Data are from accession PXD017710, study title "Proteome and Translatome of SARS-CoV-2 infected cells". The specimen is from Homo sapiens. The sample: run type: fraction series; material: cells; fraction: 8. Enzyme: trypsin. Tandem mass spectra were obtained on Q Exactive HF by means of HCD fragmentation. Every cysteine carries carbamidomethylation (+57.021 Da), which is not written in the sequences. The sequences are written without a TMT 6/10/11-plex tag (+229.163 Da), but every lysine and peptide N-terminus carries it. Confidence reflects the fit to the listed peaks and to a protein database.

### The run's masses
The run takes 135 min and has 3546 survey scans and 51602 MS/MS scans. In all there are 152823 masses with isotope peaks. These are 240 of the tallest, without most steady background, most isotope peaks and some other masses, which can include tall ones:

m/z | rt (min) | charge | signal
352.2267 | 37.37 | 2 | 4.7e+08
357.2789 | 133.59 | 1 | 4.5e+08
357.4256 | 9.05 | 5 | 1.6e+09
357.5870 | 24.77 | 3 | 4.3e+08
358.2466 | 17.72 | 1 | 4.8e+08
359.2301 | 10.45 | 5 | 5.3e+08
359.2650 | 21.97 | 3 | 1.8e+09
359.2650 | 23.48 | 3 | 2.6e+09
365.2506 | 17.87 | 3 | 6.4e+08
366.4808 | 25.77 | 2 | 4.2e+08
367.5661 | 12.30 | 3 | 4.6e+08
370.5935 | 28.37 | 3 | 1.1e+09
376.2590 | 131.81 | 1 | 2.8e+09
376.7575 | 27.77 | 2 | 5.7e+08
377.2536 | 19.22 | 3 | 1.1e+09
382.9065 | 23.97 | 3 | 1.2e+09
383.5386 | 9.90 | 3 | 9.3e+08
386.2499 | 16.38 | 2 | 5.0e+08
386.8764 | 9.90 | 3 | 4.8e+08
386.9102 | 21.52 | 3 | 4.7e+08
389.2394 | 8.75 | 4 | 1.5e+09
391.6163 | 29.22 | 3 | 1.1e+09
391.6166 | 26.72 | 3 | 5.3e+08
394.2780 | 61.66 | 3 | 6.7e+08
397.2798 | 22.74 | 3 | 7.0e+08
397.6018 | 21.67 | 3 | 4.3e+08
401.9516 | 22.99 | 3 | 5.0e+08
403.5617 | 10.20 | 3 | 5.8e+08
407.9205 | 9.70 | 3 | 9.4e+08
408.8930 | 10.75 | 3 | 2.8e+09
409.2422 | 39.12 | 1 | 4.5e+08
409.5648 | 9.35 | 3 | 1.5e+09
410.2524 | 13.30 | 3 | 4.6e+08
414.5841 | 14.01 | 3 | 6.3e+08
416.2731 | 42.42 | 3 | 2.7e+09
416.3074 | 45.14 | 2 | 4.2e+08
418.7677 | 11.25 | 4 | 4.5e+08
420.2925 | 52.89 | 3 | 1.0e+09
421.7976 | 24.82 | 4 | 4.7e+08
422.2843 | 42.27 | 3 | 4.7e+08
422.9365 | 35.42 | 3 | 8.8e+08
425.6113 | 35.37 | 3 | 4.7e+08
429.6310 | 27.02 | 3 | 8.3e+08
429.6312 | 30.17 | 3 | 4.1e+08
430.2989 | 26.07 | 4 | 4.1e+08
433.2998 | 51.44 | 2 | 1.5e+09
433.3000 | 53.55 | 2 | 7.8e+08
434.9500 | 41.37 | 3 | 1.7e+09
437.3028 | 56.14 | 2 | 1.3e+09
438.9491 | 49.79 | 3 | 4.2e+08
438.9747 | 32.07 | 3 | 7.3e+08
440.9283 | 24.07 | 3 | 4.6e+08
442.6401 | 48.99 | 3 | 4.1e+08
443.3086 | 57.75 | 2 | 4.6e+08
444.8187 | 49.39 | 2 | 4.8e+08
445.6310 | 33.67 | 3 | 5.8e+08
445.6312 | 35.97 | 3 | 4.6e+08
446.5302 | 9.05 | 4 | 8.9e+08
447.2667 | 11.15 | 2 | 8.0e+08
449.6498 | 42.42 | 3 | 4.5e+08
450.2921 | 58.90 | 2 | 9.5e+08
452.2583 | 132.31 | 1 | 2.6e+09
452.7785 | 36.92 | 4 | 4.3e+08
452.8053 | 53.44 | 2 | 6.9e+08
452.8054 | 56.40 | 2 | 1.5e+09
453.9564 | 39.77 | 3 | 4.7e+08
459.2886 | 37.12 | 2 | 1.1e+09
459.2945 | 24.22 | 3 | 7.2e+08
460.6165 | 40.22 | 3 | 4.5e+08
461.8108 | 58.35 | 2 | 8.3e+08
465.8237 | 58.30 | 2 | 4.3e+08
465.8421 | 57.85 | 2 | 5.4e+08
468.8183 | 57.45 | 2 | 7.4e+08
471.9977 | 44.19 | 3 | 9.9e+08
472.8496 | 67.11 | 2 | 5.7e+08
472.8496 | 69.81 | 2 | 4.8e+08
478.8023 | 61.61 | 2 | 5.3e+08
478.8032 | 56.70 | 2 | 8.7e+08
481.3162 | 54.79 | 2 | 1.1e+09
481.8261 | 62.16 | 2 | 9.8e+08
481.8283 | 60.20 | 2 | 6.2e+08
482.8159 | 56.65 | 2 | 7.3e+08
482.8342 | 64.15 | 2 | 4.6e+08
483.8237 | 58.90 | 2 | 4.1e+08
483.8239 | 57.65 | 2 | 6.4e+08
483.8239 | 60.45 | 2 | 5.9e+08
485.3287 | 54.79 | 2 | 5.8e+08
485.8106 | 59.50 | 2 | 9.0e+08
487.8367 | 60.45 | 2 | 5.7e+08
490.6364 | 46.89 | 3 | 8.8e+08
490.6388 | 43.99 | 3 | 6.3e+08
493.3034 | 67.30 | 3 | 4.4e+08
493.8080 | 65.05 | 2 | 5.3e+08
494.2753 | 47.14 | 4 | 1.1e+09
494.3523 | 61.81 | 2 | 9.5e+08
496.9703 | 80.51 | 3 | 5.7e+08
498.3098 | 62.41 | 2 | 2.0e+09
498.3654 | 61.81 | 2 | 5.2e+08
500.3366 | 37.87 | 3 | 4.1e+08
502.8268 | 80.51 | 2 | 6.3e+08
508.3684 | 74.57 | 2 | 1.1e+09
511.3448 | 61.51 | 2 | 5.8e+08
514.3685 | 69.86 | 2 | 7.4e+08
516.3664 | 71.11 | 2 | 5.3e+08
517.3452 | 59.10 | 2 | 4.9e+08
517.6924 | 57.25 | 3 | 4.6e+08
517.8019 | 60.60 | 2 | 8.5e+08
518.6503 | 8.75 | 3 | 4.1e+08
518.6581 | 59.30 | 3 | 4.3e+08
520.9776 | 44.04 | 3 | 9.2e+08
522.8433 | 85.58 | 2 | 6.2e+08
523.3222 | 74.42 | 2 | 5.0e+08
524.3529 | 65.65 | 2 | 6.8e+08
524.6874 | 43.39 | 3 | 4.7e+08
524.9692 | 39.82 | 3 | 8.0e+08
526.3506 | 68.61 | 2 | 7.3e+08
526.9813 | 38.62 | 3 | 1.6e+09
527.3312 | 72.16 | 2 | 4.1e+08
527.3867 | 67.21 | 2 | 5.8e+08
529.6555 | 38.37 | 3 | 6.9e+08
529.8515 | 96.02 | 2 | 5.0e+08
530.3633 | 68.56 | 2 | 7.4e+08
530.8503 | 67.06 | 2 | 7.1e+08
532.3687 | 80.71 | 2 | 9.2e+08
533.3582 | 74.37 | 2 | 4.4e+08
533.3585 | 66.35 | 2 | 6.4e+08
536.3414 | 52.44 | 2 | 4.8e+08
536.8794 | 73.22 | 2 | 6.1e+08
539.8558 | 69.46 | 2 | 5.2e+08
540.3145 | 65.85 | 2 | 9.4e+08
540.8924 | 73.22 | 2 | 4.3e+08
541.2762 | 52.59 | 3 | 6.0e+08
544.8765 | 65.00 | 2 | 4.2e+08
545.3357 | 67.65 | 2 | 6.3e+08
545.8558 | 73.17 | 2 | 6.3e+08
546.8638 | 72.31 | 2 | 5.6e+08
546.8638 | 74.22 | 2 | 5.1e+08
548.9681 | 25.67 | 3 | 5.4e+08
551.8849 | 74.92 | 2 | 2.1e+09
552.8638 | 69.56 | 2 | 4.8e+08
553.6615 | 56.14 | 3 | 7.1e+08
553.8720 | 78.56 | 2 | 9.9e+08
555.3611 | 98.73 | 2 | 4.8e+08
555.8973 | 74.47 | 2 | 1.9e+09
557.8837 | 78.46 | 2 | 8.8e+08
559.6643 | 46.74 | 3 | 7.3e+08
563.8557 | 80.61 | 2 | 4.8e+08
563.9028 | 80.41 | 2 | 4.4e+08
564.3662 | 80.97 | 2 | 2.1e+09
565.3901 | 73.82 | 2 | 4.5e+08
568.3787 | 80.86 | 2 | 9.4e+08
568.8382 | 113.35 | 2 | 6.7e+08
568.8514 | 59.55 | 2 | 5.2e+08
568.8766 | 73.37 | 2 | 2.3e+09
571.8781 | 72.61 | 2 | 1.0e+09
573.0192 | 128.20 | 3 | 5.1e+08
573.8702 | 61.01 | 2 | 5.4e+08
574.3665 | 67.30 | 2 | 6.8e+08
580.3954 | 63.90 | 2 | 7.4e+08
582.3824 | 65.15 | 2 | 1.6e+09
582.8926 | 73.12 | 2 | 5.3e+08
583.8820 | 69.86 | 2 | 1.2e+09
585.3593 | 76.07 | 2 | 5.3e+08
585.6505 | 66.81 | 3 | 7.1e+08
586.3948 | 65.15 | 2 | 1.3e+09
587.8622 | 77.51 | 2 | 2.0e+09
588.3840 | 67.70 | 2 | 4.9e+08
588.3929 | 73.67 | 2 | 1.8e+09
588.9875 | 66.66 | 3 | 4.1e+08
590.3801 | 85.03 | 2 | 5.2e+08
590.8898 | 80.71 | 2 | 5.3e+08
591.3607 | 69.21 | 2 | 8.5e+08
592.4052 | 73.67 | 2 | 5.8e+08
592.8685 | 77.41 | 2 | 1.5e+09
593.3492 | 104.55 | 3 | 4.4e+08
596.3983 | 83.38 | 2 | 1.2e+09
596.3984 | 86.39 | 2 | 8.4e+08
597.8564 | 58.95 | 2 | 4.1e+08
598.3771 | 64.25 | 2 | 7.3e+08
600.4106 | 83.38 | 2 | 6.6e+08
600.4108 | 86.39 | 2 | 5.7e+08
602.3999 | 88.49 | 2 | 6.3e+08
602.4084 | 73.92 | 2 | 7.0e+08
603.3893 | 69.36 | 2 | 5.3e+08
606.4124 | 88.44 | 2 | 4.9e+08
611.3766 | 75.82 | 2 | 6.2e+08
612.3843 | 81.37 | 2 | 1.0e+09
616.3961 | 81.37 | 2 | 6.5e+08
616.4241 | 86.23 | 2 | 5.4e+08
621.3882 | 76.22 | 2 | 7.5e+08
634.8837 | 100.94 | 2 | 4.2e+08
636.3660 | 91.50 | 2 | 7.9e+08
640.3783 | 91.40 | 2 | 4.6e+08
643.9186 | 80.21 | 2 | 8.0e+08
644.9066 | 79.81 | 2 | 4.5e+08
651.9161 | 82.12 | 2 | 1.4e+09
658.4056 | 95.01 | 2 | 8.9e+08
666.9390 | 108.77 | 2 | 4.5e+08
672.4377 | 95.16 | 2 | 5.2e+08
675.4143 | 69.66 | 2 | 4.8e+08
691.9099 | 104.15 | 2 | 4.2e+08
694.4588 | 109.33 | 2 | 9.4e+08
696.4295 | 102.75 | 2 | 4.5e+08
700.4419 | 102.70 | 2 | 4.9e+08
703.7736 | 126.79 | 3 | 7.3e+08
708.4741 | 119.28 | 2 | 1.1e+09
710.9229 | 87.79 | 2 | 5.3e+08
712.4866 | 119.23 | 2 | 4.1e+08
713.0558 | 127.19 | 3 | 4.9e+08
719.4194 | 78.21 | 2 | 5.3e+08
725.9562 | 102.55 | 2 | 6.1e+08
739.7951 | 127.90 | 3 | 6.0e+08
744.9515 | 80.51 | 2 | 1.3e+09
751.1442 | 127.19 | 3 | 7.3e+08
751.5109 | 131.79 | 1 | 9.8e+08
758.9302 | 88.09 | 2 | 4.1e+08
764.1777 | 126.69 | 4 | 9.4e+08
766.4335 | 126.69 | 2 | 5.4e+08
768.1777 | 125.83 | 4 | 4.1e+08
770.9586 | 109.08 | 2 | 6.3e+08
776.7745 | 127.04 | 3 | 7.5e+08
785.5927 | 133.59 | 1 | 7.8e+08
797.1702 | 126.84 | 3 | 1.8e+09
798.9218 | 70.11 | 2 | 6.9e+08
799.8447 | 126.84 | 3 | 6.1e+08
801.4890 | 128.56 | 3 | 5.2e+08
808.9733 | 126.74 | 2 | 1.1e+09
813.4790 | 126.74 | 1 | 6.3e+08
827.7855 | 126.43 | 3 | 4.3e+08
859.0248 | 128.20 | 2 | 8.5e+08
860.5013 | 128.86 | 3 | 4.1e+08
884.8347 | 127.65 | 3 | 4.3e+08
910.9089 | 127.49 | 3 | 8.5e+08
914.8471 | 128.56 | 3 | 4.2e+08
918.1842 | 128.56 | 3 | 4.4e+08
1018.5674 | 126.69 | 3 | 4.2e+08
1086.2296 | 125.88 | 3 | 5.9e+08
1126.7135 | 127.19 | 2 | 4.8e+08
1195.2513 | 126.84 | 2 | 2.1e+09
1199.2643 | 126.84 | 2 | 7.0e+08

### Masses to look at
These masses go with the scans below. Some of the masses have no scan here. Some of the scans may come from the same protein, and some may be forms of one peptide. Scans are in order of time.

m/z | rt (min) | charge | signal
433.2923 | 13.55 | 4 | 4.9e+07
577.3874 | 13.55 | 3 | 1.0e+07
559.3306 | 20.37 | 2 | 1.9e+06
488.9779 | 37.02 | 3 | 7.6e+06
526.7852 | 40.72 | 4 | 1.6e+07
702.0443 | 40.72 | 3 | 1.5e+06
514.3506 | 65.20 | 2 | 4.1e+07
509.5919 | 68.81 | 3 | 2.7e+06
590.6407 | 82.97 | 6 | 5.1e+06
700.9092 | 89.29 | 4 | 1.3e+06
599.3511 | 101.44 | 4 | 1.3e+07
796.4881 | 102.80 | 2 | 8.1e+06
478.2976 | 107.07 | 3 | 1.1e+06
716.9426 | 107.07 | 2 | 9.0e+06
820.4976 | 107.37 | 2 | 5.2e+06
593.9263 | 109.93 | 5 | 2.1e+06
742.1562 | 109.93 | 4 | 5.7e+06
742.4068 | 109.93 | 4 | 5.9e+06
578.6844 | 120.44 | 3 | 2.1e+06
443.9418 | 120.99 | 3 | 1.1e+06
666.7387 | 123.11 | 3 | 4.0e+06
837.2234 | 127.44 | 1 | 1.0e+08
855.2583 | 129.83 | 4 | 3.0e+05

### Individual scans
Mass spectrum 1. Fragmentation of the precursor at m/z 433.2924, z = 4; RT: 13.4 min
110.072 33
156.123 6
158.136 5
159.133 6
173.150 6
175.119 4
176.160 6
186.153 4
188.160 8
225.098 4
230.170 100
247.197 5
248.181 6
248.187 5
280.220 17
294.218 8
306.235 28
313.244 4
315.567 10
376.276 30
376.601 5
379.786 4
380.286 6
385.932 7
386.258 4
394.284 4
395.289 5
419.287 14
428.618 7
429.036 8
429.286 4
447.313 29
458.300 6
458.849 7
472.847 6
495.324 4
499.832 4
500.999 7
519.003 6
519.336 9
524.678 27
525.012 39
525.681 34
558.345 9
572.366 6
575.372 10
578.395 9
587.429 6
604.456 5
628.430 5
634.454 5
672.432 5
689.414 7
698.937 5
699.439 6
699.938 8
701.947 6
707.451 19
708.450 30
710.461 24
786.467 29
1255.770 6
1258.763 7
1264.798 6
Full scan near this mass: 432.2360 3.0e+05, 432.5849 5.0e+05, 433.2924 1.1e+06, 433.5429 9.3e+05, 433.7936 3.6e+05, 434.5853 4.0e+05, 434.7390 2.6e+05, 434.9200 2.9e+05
Interpreted peaks:
y1 +K	376.276
y2 +A	447.313
y3 +Q	575.372
y4 +N	689.414
y5 +P	786.467
y6 2+ +K	572.366
b1 +K	587.429
b1 2+	294.218
b2 2+ +K	472.847
b2 3+	315.567
b4 2+ +PN	578.395
b4 3+	385.932
b5 3+ +Q	428.618
y3-NH3	558.345
parent-NH3 4+	429.036
whole tag	230.170
parent-NH3 4+ M+1	429.286
Candidate: KKPNQAK
Posterior probability: 0.99
Alternative assignments: -
Protein: ADP-ribosylation factor GTPase-activating protein 3 (ARFGAP3, Q9NP61)

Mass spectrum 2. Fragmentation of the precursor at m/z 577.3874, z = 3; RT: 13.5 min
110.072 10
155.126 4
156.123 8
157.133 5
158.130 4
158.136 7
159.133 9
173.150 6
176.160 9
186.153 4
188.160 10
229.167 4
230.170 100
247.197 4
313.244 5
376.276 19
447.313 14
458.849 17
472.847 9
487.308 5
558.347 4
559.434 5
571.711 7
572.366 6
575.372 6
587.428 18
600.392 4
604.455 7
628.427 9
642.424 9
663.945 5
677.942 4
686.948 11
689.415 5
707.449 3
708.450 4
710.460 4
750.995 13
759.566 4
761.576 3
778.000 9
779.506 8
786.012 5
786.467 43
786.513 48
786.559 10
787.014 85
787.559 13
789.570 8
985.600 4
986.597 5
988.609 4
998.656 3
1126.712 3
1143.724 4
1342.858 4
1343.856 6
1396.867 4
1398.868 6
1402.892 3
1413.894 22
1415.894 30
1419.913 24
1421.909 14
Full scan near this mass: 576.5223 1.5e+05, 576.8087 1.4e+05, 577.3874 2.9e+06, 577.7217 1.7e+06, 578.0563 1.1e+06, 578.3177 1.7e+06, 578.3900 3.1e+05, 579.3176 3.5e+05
Same neutral mass as scan 1, at another charge and at about the same time. The peaks in common include that scan's b1, b2 2+, y1, y2, y3, y4, y5 and y6 2+.
Interpreted peaks:
y1 +K	376.276
y2 +A	447.313
y3 +Q	575.372
y4 +N	689.415
y5 +P	786.467
y6 +K	1143.724
y6 2+	572.366
b1 +K	587.428
b2 2+ +K	472.847
b5 2+ +PNQ	642.424
b6 2+ +A	677.942
y3-NH3	558.347
a1	559.434
parent-NH3 3+	571.711
whole tag	230.170
Candidate: KKPNQAK
Posterior probability: 0.99
Alternative assignments: -
Protein: ADP-ribosylation factor GTPase-activating protein 3 (ARFGAP3, Q9NP61)

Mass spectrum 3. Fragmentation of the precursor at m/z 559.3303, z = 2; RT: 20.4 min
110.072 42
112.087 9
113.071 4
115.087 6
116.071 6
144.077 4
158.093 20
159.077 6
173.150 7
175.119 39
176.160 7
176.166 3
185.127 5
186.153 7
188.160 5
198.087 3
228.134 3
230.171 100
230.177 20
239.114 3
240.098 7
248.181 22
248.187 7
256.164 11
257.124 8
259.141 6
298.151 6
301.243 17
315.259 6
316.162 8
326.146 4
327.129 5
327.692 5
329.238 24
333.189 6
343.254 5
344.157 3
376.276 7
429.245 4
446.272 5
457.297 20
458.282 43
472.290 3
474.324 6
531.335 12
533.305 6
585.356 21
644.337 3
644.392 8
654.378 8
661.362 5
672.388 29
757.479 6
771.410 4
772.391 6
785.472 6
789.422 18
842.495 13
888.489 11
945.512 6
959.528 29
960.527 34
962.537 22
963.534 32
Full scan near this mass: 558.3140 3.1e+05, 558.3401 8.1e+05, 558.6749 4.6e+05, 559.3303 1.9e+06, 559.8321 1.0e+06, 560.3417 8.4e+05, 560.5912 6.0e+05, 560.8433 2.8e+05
Interpreted peaks:
y1 +R	175.119
y3 +GT	333.189
y4 +L	446.272
y5 +S	533.305
y6 +Q	661.362
y7 +Q	789.422
b1 +V	329.238
b2 +Q	457.297
b3 +Q	585.356
b4 +S	672.388
b5 +L	785.472
b6 +G	842.495
y1-NH3	158.093
y2-NH3	259.141
y3-NH3	316.162
y4-NH3	429.245
y6-NH3	644.337
y7-H2O	771.410
y7-NH3	772.391
b4-H2O	654.378
a1	301.243
a4	644.392
a5	757.479
int QQS-H2O	326.146
int QQS	344.157
imm R-NH3	112.087
whole tag	230.171
Candidate: VQQSLGTR
Posterior probability: 0.99
Alternative assignments: -
Protein: eIF5-mimic protein 1 (BZW2, Q9Y6E2)

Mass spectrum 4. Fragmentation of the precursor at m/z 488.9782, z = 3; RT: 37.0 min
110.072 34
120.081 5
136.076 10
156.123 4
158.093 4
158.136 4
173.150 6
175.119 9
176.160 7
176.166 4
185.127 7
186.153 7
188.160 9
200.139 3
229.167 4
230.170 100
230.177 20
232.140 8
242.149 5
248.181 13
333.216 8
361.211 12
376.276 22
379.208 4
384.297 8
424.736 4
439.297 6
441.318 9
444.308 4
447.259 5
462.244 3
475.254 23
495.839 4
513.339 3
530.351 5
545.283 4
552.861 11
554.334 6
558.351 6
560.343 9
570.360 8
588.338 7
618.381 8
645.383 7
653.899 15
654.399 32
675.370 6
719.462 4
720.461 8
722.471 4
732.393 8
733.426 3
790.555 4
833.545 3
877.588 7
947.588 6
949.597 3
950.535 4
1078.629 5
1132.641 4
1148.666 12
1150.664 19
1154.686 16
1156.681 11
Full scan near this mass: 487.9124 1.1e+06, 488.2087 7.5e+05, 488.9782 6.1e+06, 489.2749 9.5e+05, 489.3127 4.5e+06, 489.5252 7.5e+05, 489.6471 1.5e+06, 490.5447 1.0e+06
Interpreted peaks:
y1 +K	376.276
y3 +GK	790.555
y4 +S	877.588
y4 2+	439.297
y5 2+ +I	495.839
y6 2+ +N	552.861
b1 +M	361.211
b2 +N	475.254
b3 +I	588.338
b4 +S	675.370
b5 +G	732.393
a1	333.216
a2	447.259
a3	560.343
whole tag	230.170
Candidate: MNISGKK
Posterior probability: 0.99
Alternative assignments: -
Protein: ADP-ribosylation factor GTPase-activating protein 3 (ARFGAP3, Q9NP61)

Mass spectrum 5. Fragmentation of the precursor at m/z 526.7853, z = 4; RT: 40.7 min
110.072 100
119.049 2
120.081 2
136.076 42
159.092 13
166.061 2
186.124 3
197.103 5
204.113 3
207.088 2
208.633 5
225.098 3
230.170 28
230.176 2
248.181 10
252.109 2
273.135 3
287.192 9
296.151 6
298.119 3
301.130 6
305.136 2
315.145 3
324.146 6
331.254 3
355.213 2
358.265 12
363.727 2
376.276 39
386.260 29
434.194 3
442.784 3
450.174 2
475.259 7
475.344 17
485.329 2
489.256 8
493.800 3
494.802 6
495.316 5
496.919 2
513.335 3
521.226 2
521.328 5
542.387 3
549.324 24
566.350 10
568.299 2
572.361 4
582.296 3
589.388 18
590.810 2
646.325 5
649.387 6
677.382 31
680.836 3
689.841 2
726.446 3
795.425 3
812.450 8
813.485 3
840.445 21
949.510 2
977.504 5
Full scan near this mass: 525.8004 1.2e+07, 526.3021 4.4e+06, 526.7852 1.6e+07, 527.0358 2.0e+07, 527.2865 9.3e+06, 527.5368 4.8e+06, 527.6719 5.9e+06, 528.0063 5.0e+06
Interpreted peaks:
y1 +K	376.276
y2 +V	475.344
y3 +N	589.388
y4 +H	726.446
y4 2+	363.727
y5 +S	813.485
b1 +G	287.192
b2 +V	386.260
b3 +Y	549.324
b4 +Q	677.382
b5 +Y	840.445
b6 +H	977.504
b6 2+	489.256
b7 2+ +W	582.296
b8 2+ +Q	646.325
b9 2+ +S	689.841
y3-NH3	572.361
y4-NH3 2+	355.213
b9-H2O 2+	680.836
a2	358.265
a3	521.328
a4	649.387
a5	812.450
a6	949.510
int SH-CO	197.103
int SH-H2O	207.088
int SH	225.098
int HN	252.109
int YH-CO	273.135
int HW-CO	296.151
int YH	301.130
int WQ	315.145
int HW	324.146
imm H	110.072
imm Y	136.076
imm W	159.092
whole tag	230.170
Candidate: GVYQYHWQSHNVK
Posterior probability: 0.99
Alternative assignments: -
Protein: Unconventional myosin-Ie (MYO1E, Q12965)

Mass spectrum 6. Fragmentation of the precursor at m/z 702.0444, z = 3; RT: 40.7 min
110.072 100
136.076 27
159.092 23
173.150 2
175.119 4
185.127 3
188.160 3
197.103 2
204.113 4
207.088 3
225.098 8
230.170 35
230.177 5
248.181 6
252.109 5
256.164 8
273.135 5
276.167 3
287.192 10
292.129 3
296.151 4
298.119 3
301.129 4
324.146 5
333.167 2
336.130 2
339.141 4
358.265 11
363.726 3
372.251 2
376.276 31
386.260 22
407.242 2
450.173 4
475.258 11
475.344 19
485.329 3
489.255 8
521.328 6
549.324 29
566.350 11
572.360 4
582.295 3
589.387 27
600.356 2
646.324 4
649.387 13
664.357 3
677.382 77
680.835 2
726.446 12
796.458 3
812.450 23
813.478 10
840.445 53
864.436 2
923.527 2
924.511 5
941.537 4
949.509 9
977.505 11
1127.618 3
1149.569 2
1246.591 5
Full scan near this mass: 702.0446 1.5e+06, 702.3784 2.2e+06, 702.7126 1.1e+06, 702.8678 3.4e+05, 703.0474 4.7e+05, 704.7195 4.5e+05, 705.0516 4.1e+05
The same neutral mass as scan 5, in a different charge state and at about the same time. Recurring here: scan 5's b7 2+, b8 2+, y1, y2, y3, y4, y4 2+ and y5.
Interpreted peaks:
y1 +K	376.276
y2 +V	475.344
y3 +N	589.387
y4 +H	726.446
y4 2+	363.726
y5 +S	813.478
y5 2+	407.242
y6 +Q	941.537
y7 +W	1127.618
b1 +G	287.192
b2 +V	386.260
b3 +Y	549.324
b4 +Q	677.382
b5 +Y	840.445
b6 +H	977.505
b6 2+	489.255
b7 2+ +W	582.295
b8 2+ +Q	646.324
y3-NH3	572.360
y5-NH3	796.458
y6-H2O	923.527
y6-NH3	924.511
b9-H2O 2+	680.835
a2	358.265
a3	521.328
a4	649.387
a5	812.450
a6	949.509
int SH-CO	197.103
int SH-H2O	207.088
int SH	225.098
int HN	252.109
int YH-CO	273.135
int YQ	292.129
int HW-CO	296.151
int YH	301.129
int HW	324.146
int SHN	339.141
imm H	110.072
imm Y	136.076
imm W	159.092
whole tag	230.170
Candidate: GVYQYHWQSHNVK
Posterior probability: 0.99
Alternative assignments: -
Protein: Unconventional myosin-Ie (MYO1E, Q12965)

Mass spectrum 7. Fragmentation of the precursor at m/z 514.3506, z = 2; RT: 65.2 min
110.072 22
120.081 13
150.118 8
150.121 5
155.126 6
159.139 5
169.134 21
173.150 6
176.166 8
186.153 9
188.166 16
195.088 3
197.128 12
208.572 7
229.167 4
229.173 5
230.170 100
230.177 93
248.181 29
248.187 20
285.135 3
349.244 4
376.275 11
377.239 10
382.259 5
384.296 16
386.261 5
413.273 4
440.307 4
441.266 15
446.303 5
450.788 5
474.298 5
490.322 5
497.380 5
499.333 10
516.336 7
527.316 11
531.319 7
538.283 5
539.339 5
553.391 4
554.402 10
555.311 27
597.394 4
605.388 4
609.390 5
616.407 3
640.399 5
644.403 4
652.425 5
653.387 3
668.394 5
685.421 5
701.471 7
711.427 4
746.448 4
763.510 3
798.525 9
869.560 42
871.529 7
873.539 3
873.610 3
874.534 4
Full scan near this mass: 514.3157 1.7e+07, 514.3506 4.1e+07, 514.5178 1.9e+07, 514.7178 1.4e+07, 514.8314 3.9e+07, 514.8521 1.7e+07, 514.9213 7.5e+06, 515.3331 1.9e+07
Interpreted peaks: no ion series assigned
Candidate: unassigned

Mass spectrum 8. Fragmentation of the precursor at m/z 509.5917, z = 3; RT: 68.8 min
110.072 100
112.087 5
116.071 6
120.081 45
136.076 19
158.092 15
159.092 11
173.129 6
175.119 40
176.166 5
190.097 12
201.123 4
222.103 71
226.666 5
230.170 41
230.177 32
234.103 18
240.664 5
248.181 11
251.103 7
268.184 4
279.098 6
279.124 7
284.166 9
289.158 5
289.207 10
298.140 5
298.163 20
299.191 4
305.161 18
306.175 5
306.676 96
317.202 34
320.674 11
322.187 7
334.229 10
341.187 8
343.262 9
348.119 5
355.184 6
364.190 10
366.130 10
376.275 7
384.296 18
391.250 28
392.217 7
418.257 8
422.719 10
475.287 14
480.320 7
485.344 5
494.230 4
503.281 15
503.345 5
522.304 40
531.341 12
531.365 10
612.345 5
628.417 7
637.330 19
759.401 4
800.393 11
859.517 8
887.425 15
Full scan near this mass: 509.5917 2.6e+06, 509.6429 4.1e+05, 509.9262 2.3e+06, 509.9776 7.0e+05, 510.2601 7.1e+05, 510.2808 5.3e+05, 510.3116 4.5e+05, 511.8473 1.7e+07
Interpreted peaks:
y1 +R	175.119
y2 +F	322.187
y4 +SL	522.304
y5 +D	637.330
y6 +Y	800.393
y7 +S	887.425
b1 +S	317.202
b2 +W	503.281
b3 2+ +H	320.674
b4 2+ +S	364.190
y1-NH3	158.092
y2-NH3	305.161
b4-H2O 2+	355.184
b6-H2O 2+	494.230
a1	289.207
a2	475.287
a3	612.345
int SL-CO	173.129
int SL	201.123
int SY	251.103
int YD	279.098
int SYD-H2O	348.119
int SYD	366.130
imm H	110.072
imm R-NH3	112.087
imm F	120.081
imm Y	136.076
imm W	159.092
whole tag	230.170
Candidate: SWHSYDSLFR
Posterior probability: 0.99
Alternative assignments: -
Protein: Cytosolic beta-glucosidase (GBA3, Q9H227)

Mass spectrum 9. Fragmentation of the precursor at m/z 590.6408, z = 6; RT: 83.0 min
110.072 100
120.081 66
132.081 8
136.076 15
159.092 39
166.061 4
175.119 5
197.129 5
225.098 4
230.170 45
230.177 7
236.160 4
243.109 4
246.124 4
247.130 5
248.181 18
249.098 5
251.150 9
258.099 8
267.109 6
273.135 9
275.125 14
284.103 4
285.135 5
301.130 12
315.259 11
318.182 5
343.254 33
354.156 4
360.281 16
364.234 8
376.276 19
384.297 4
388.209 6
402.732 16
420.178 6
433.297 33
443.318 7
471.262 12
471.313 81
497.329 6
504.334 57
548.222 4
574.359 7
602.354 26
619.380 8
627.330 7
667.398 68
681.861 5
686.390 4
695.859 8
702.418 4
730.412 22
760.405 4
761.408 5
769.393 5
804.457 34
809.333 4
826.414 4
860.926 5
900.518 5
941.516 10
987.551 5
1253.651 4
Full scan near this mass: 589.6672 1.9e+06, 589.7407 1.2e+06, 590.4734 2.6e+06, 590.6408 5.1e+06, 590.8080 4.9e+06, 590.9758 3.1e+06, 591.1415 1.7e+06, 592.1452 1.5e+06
Interpreted peaks:
y1 +K	376.276
y2 +G	433.297
y3 +A	504.334
y4 +Y	667.398
y5 +H	804.457
y5 2+	402.732
y6 +H	941.516
y6 2+	471.262
y10 2+	686.390
b1 +L	343.254
b2 +Q	471.313
b3 +M	602.354
b4 +Q	730.412
b6 +IG	900.518
b7 +S	987.551
b9 +HE	1253.651
b9 2+	627.330
b10 2+ +H	695.859
b11 2+ +F	769.393
b12 2+ +N	826.414
b13-H2O 2+	860.926
a1	315.259
a2	443.318
a3	574.359
a4	702.418
int SH	225.098
int NQ	243.109
int HH-CO	247.130
int HE-H2O	249.098
int IH	251.150
int HE	267.109
int WN-CO	273.135
int HH	275.125
int HF	285.135
int WN	301.130
int GFI	318.182
int IIH	364.234
int IHH	388.209
imm H	110.072
imm F	120.081
imm Y	136.076
imm W	159.092
whole tag	230.170
Candidate: LQMQIGSHEHFNSWNQGFIIHHYAGK at M+1
Posterior probability: 0.98
Alternative assignments: -
Protein: Unconventional myosin-Ie (MYO1E, Q12965)

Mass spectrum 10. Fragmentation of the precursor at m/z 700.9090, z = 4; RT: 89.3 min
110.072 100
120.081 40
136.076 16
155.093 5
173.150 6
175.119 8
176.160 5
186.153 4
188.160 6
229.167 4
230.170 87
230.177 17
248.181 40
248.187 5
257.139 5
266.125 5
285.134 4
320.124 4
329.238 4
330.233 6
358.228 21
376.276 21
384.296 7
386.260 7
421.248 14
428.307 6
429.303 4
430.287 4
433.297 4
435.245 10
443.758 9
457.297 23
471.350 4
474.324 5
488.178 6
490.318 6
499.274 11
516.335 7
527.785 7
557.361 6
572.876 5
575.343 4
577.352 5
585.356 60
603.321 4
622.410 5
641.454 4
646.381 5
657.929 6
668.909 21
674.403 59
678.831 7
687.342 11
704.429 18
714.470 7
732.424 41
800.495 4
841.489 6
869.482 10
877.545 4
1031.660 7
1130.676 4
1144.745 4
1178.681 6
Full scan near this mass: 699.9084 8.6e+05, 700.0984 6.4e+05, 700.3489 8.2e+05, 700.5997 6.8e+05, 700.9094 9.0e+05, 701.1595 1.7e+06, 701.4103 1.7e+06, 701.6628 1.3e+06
Interpreted peaks:
y1 +K	376.276
y2 +N	490.318
y3 +S	577.352
y4 +P	674.403
y5 +K	1031.660
y5 2+	516.335
y6 +L	1144.745
y6 2+	572.876
y7 2+ +V	622.410
y8 2+ +A	657.929
y9 2+ +L	714.470
y11 2+ +GD	800.495
b1 +Q	358.228
b2 +V	457.297
b3 +Q	585.356
b4 +F	732.424
b5 +H	869.482
b5 2+	435.245
b6 2+ +Q	499.274
b7 2+ +G	527.785
b10 2+ +FGD	687.342
b10-NH3 2+	678.831
a1	330.233
a2	429.303
a3	557.361
a4	704.429
a5	841.489
int FH-CO	257.139
int HQ	266.125
int FH	285.134
int FGD	320.124
int LK	471.350
int AVLK	641.454
imm H	110.072
imm F	120.081
whole tag	230.170
Candidate: QVQFHQGFGDLAVLKPSNK
Posterior probability: 0.99
Alternative assignments: -
Protein: Unconventional myosin-Ie (MYO1E, Q12965)

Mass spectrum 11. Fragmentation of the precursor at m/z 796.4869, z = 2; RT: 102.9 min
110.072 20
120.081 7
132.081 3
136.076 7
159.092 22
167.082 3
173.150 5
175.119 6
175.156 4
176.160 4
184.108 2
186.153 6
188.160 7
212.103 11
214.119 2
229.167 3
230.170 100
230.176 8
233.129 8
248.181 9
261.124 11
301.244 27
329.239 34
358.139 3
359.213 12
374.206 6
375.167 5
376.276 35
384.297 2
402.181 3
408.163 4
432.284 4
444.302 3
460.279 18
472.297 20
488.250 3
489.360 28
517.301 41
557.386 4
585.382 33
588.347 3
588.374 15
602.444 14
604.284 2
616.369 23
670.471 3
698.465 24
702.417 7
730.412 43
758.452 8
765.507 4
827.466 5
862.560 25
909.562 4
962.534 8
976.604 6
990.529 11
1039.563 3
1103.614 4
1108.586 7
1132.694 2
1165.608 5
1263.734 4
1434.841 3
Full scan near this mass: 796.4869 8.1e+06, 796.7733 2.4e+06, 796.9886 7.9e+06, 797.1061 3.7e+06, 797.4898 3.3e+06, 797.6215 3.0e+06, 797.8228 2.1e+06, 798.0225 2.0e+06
Interpreted peaks:
y1 +K	376.276
y2 +L	489.360
y3 +I	602.444
y4 +Y	765.507
y5 +P	862.560
y6 +N	976.604
y8 +GV	1132.694
y9 +M	1263.734
b1 +V	329.239
b2 +M	460.279
b3 +G	517.301
b4 +V	616.369
b5 +N	730.412
b6 +P	827.466
b7 +Y	990.529
b8 +I	1103.614
a1	301.244
a2	432.284
a4	588.374
a5	702.417
a7	962.534
int NP-CO	184.108
int NP	212.103
int VN	214.119
int PY-CO	233.129
int PY	261.124
int PYI	374.206
int NPY	375.167
int MGVN	402.181
int NPYI	488.250
imm Y	136.076
whole tag	230.170
Candidate: VMGVNPYILK
Posterior probability: 0.99
Alternative assignments: -
Protein: Ubiquinol-cytochrome c reductase complex assembly factor 1 (UQCC1, Q9NVA1)

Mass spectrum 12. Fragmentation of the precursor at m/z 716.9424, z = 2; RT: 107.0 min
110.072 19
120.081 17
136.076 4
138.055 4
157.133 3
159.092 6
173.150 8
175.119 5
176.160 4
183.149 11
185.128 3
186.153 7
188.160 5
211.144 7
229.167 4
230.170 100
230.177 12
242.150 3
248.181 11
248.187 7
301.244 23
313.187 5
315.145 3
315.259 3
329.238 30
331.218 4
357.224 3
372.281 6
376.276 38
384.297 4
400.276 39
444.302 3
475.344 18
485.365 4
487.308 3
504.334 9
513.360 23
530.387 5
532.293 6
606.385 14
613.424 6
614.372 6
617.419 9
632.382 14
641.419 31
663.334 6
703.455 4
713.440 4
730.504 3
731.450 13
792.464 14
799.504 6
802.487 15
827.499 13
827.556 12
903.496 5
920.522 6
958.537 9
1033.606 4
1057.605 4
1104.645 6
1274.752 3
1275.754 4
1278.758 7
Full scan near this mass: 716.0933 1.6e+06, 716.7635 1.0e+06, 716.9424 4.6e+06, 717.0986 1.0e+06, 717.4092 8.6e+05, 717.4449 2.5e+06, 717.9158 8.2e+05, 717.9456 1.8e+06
Interpreted peaks:
y1 +K	376.276
y2 +V	475.344
y3 +M	606.385
y4 +W	792.464
y5 +Q	920.522
y6 +L	1033.606
y7 +A	1104.645
b1 +V	329.238
b2 +A	400.276
b3 +L	513.360
b4 +Q	641.419
b5 +W	827.499
b6 +M	958.537
b7 +V	1057.605
y5-NH3	903.496
a1	301.244
a2	372.281
a3	485.365
a4	613.424
a5	799.504
int AL-CO	157.133
int AL	185.128
int LQ	242.150
int ALQ	313.187
int QW	315.145
imm W	159.092
whole tag	230.170
Candidate: VALQWMVK
Posterior probability: 0.99
Alternative assignments: -
Protein: Symplekin (SYMPK, Q92797)

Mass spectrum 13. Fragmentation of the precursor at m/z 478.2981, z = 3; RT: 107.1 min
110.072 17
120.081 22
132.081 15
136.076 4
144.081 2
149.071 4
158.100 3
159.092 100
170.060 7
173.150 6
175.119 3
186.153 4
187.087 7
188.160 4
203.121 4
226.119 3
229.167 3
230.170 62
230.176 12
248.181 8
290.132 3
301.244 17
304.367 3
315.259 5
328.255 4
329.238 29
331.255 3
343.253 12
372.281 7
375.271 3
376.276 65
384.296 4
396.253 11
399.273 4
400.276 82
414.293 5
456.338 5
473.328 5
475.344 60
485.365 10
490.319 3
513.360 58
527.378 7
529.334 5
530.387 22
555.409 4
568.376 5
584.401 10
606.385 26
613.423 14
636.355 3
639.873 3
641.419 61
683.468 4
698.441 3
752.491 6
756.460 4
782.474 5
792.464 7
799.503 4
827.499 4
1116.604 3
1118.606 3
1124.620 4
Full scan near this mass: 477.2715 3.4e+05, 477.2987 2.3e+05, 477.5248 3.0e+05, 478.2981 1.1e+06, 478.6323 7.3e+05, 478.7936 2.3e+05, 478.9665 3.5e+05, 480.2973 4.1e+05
Same neutral mass as scan 12, at another charge and at about the same time. Shared peaks include that scan's b2, b3, b4, b5, y1, y2, y3 and y4.
Interpreted peaks:
y1 +K	376.276
y2 +V	475.344
y3 +M	606.385
y4 +W	792.464
b1 +V	329.238
b2 +A	400.276
b3 +L	513.360
b4 +Q	641.419
b5 +W	827.499
a1	301.244
a2	372.281
a3	485.365
a4	613.423
a5	799.503
imm W	159.092
whole tag	230.170
Candidate: VALQWMVK
Posterior probability: 0.99
Alternative assignments: -
Protein: Symplekin (SYMPK, Q92797)

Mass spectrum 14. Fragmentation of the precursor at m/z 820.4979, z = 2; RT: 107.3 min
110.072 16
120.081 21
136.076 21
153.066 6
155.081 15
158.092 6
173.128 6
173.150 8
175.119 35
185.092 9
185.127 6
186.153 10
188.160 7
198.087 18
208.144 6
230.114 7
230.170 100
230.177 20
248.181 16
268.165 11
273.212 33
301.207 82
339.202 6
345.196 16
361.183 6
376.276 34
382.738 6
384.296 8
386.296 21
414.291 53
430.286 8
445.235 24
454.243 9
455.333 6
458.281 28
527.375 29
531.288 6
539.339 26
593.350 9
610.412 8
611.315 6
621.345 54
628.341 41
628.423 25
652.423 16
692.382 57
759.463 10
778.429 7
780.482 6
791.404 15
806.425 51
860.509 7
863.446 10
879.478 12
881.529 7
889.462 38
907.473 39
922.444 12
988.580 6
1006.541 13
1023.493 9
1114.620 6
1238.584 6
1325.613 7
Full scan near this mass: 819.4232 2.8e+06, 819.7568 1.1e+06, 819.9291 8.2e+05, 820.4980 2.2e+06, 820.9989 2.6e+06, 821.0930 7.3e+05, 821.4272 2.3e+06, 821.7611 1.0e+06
Interpreted peaks:
y1 +K	376.276
y2 +Y	539.339
y3 +L	652.423
y4 +Q	780.482
y5 +T	881.529
b1 +A	301.207
b2 +I	414.291
b3 +L	527.375
b4 +T	628.423
b5 +M	759.463
b6 +T	860.509
b4-H2O	610.412
a1	273.212
a2	386.296
imm Y	136.076
whole tag	230.170
Candidate: AILTMTQLYK
Posterior probability: 0.99
Alternative assignments: -
Protein: Symplekin (SYMPK, Q92797)

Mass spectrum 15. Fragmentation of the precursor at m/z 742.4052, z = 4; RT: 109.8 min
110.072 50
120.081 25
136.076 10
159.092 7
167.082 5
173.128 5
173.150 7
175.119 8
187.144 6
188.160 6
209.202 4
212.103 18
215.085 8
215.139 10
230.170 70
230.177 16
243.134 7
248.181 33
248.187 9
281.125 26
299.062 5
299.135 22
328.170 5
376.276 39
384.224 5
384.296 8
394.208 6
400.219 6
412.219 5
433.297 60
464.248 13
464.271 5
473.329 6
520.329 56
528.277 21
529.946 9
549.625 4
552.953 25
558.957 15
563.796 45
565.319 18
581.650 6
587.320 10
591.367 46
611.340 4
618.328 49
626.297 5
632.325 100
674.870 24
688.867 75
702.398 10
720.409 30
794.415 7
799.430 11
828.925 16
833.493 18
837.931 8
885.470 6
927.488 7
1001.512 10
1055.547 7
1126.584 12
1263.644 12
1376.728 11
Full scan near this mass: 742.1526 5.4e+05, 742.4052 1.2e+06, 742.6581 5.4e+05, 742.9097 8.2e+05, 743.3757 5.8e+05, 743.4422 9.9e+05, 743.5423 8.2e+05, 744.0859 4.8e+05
Interpreted peaks:
y1 +K	376.276
y2 +G	433.297
y3 +S	520.329
y4 +A	591.367
y5 +E	720.409
y6 +L	833.493
b2 +SF	464.271
b3 +T	565.319
b5 +PH	799.430
b5 2+	400.219
b6 +Q	927.488
b6 2+	464.248
b7 +Q	1055.547
b7 2+	528.277
b8 +A	1126.584
b8 2+	563.796
b9 +H	1263.644
b9 2+	632.325
b10 +I	1376.728
b10 2+	688.867
b12 2+ +PN	794.415
b12 3+	529.946
b13 2+ +S	837.931
b13 3+	558.957
y5-H2O	702.398
b13-H2O 2+	828.925
b14-H2O 2+	885.470
b16-H2O 2+	1001.512
int TI-CO	187.144
int PN	212.103
int TI	215.139
int LE	243.134
int PNS-H2O	281.125
int PNS	299.135
int IPNS	412.219
imm H	110.072
imm F	120.081
whole tag	230.170
Candidate: SFTPHQQAHIPNSIMTILEASGK at M+1
Posterior probability: 0.99
Alternative assignments: -
Protein: Symplekin (SYMPK, Q92797)

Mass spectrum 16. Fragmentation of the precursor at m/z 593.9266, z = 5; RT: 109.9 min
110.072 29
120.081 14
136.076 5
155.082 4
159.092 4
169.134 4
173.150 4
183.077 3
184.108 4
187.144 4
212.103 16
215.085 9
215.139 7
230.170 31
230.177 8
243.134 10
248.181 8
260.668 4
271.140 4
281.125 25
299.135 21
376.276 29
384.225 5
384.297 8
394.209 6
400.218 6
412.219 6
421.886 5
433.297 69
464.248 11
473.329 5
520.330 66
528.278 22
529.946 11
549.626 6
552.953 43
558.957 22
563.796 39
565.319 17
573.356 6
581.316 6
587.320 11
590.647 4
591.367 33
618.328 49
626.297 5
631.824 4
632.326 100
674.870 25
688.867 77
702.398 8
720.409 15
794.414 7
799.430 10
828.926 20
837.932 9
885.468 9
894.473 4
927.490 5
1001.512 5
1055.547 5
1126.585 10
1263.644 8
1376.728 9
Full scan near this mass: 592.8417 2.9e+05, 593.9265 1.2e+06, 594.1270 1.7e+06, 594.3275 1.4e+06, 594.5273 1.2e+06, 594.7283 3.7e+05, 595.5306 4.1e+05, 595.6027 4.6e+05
Interpreted peaks:
y1 +K	376.276
y2 +G	433.297
y3 +S	520.330
y3 2+	260.668
y4 +A	591.367
y5 +E	720.409
b3 +SFT	565.319
b5 +PH	799.430
b5 2+	400.218
b6 +Q	927.490
b6 2+	464.248
b7 +Q	1055.547
b7 2+	528.278
b8 +A	1126.585
b8 2+	563.796
b9 +H	1263.644
b9 2+	632.326
b9 3+	421.886
b10 +I	1376.728
b10 2+	688.867
b12 2+ +PN	794.414
b12 3+	529.946
b13 2+ +S	837.932
b13 3+	558.957
b14 2+ +I	894.473
y4-H2O	573.356
y5-H2O	702.398
b13-H2O 2+	828.926
b14-H2O 2+	885.468
b16-H2O 2+	1001.512
int PN-CO	184.108
int TI-CO	187.144
int PN	212.103
int TI	215.139
int LE	243.134
int PNS-H2O	281.125
int PNS	299.135
int IPNS	412.219
imm H	110.072
imm F	120.081
whole tag	230.170
Candidate: SFTPHQQAHIPNSIMTILEASGK
Posterior probability: 0.99
Alternative assignments: -
Protein: Symplekin (SYMPK, Q92797)

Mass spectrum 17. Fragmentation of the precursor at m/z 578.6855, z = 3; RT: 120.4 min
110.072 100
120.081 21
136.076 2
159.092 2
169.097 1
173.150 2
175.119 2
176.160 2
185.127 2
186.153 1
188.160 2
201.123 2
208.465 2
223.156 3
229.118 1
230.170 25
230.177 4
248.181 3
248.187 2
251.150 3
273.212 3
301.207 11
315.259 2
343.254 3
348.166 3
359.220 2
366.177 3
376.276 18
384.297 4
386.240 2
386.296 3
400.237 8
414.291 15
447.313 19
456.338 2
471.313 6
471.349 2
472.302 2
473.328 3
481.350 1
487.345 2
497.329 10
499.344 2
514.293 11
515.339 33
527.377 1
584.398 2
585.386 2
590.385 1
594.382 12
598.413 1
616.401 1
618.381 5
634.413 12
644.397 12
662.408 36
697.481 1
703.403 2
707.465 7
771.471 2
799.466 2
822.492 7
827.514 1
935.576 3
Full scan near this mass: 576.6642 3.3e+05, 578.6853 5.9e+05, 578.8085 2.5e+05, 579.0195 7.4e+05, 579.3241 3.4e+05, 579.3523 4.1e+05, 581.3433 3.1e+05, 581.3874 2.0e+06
Interpreted peaks:
y1 +K	376.276
y2 +A	447.313
y3 +F	594.382
y4 +L	707.465
y5 +D	822.492
y6 +L	935.576
b1 +A	301.207
b2 +I	414.291
b3 +T	515.339
b4 +F	662.408
b5 +H	799.466
b5 2+	400.237
b7 2+ +LD	514.293
b3-H2O	497.329
b4-H2O	644.397
a1	273.212
a2	386.296
a3	487.345
a4	634.413
a5	771.471
int LD-CO	201.123
int HL-CO	223.156
int LD	229.118
int HL	251.150
int HLD	366.177
imm H	110.072
imm F	120.081
whole tag	230.170
Candidate: AITFHLDLFAK
Posterior probability: 0.99
Alternative assignments: -
Protein: Cytosolic beta-glucosidase (GBA3, Q9H227)

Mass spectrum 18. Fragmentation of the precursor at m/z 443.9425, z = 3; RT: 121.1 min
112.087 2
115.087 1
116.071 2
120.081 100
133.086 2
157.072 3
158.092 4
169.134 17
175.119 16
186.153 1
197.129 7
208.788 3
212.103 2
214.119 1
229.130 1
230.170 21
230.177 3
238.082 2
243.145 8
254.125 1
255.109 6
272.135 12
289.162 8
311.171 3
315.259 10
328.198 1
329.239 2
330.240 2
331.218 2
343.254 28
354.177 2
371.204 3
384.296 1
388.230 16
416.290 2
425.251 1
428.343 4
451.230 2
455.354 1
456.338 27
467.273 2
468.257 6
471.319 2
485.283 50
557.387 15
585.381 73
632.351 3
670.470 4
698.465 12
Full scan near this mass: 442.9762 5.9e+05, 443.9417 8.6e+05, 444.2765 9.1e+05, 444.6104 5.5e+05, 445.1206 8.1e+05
Interpreted peaks:
y1 +R	175.119
y2 +N	289.162
y3 +V	388.230
y4 +P	485.283
y4 2+	243.145
y5 +F	632.351
b1 +L	343.254
b2 +L	456.338
b3 +E	585.381
b4 +L	698.465
y1-NH3	158.092
y2-NH3	272.135
y3-NH3	371.204
y4-H2O	467.273
y4-NH3	468.257
a1	315.259
a2	428.343
a3	557.387
a4	670.470
int PV-CO	169.134
int PV	197.129
int VN	214.119
int PVN	311.171
imm R-NH3	112.087
imm F	120.081
whole tag	230.170
Candidate: LLELFPVNR
Posterior probability: 0.99
Alternative assignments: -
Protein: eIF5-mimic protein 1 (BZW2, Q9Y6E2)

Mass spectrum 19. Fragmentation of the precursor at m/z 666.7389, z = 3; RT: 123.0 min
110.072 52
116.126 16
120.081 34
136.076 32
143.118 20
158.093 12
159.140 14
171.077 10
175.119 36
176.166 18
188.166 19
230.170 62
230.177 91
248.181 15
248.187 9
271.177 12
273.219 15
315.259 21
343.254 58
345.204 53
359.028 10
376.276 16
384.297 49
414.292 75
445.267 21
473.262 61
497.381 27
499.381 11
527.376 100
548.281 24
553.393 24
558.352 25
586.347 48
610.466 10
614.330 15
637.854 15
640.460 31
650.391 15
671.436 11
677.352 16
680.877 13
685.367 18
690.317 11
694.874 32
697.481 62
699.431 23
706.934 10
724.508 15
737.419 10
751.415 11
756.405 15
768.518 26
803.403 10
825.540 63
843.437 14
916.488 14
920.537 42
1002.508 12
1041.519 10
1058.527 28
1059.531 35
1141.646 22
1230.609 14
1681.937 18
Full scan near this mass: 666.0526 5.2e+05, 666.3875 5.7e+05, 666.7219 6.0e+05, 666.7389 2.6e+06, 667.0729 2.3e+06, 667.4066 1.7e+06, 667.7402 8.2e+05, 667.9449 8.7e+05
Interpreted peaks: no ion series assigned
Candidate: none found

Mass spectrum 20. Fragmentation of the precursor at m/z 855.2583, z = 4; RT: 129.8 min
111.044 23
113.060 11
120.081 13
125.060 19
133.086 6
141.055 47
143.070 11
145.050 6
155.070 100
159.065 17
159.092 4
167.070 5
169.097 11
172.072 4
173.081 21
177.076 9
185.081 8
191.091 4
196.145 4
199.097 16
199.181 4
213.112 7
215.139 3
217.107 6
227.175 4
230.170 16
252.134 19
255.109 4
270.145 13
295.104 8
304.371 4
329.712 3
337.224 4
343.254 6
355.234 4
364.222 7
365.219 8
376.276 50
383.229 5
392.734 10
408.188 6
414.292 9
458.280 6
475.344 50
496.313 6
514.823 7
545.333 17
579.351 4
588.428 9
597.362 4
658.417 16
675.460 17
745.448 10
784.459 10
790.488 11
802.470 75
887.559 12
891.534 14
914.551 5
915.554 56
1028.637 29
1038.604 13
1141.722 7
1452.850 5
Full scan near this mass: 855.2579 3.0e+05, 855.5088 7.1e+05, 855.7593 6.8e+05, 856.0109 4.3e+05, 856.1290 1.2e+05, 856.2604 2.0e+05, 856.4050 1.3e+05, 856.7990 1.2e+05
Interpreted peaks:
y1 +K	376.276
y2 +V	475.344
y3 +L	588.428
y4 +S	675.460
y5 +D	790.488
y6 +T	891.534
y7 +F	1038.604
y11	1452.850
b1 +L	343.254
b2 +A	414.292
b3 +M	545.333
b4 +L	658.417
b5 +S	745.448
b6 +G	802.470
b7 +I	915.554
b8 +L	1028.637
b9 +L	1141.722
b6-H2O	784.459
a7	887.559
int PA	169.097
int GN	172.072
int IL-CO	199.181
int TL	215.139
int IL	227.175
int PAT-H2O	252.134
int PAT	270.145
int TLPA	383.229
int PATIL	496.313
int PATILT	597.362
imm F	120.081
whole tag	230.170
Candidate: LAMLSGILLGNGTLPATILTSLFTDSLVK
Posterior probability: 0.99
Alternative assignments: -
Protein: eIF5-mimic protein 1 (BZW2, Q9Y6E2)

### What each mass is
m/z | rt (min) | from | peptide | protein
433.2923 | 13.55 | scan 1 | KKPNQAK | ARFGAP3
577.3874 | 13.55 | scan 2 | KKPNQAK | ARFGAP3
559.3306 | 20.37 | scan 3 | VQQSLGTR | BZW2
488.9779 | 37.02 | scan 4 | MNISGKK | ARFGAP3
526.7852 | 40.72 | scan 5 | GVYQYHWQSHNVK | MYO1E
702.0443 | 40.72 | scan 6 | GVYQYHWQSHNVK | MYO1E
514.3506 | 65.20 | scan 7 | unknown | -
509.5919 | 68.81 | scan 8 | SWHSYDSLFR | GBA3
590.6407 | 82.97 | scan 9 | LQMQIGSHEHFNSWNQGFIIHHYAGK at M+1 | MYO1E
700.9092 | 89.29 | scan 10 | QVQFHQGFGDLAVLKPSNK | MYO1E
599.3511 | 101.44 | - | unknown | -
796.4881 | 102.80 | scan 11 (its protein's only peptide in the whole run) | VMGVNPYILK | UQCC1 (rests on one peptide)
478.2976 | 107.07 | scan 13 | VALQWMVK | SYMPK
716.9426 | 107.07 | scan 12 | VALQWMVK | SYMPK
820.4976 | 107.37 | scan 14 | AILTMTQLYK | SYMPK
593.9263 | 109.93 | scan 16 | SFTPHQQAHIPNSIMTILEASGK | SYMPK
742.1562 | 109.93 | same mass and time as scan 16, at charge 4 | SFTPHQQAHIPNSIMTILEASGK | SYMPK
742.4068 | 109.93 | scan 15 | SFTPHQQAHIPNSIMTILEASGK at M+1 | SYMPK
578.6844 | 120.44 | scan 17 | AITFHLDLFAK | GBA3
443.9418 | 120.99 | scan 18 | LLELFPVNR | BZW2
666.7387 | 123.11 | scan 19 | unknown | -
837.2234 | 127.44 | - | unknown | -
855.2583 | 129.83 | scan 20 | LAMLSGILLGNGTLPATILTSLFTDSLVK | BZW2

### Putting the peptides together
- Scans 1, 2 and 4: 2 peptides of ADP-ribosylation factor GTPase-activating protein 3 (ARFGAP3, Q9NP61). These scans cover residues 216-222 and 292-298 of its 516 residues.
- Scans 3, 18 and 20: 3 peptides of eIF5-mimic protein 1 (BZW2, Q9Y6E2). These scans cover residues 151-179, 216-224 and 248-255 of its 419 residues.
- Scans 5, 6, 9 and 10: 3 peptides of Unconventional myosin-Ie (MYO1E, Q12965). These scans cover residues 5-17, 485-510 and 896-914 of its 1108 residues.
- Scans 8 and 17: 2 peptides of Cytosolic beta-glucosidase (GBA3, Q9H227). These scans cover residues 204-213 and 246-256 of its 469 residues.
- Scans 12, 13, 14, 15 and 16: 3 peptides of Symplekin (SYMPK, Q92797). These scans cover residues 129-146 and 1081-1103 of its 1274 residues.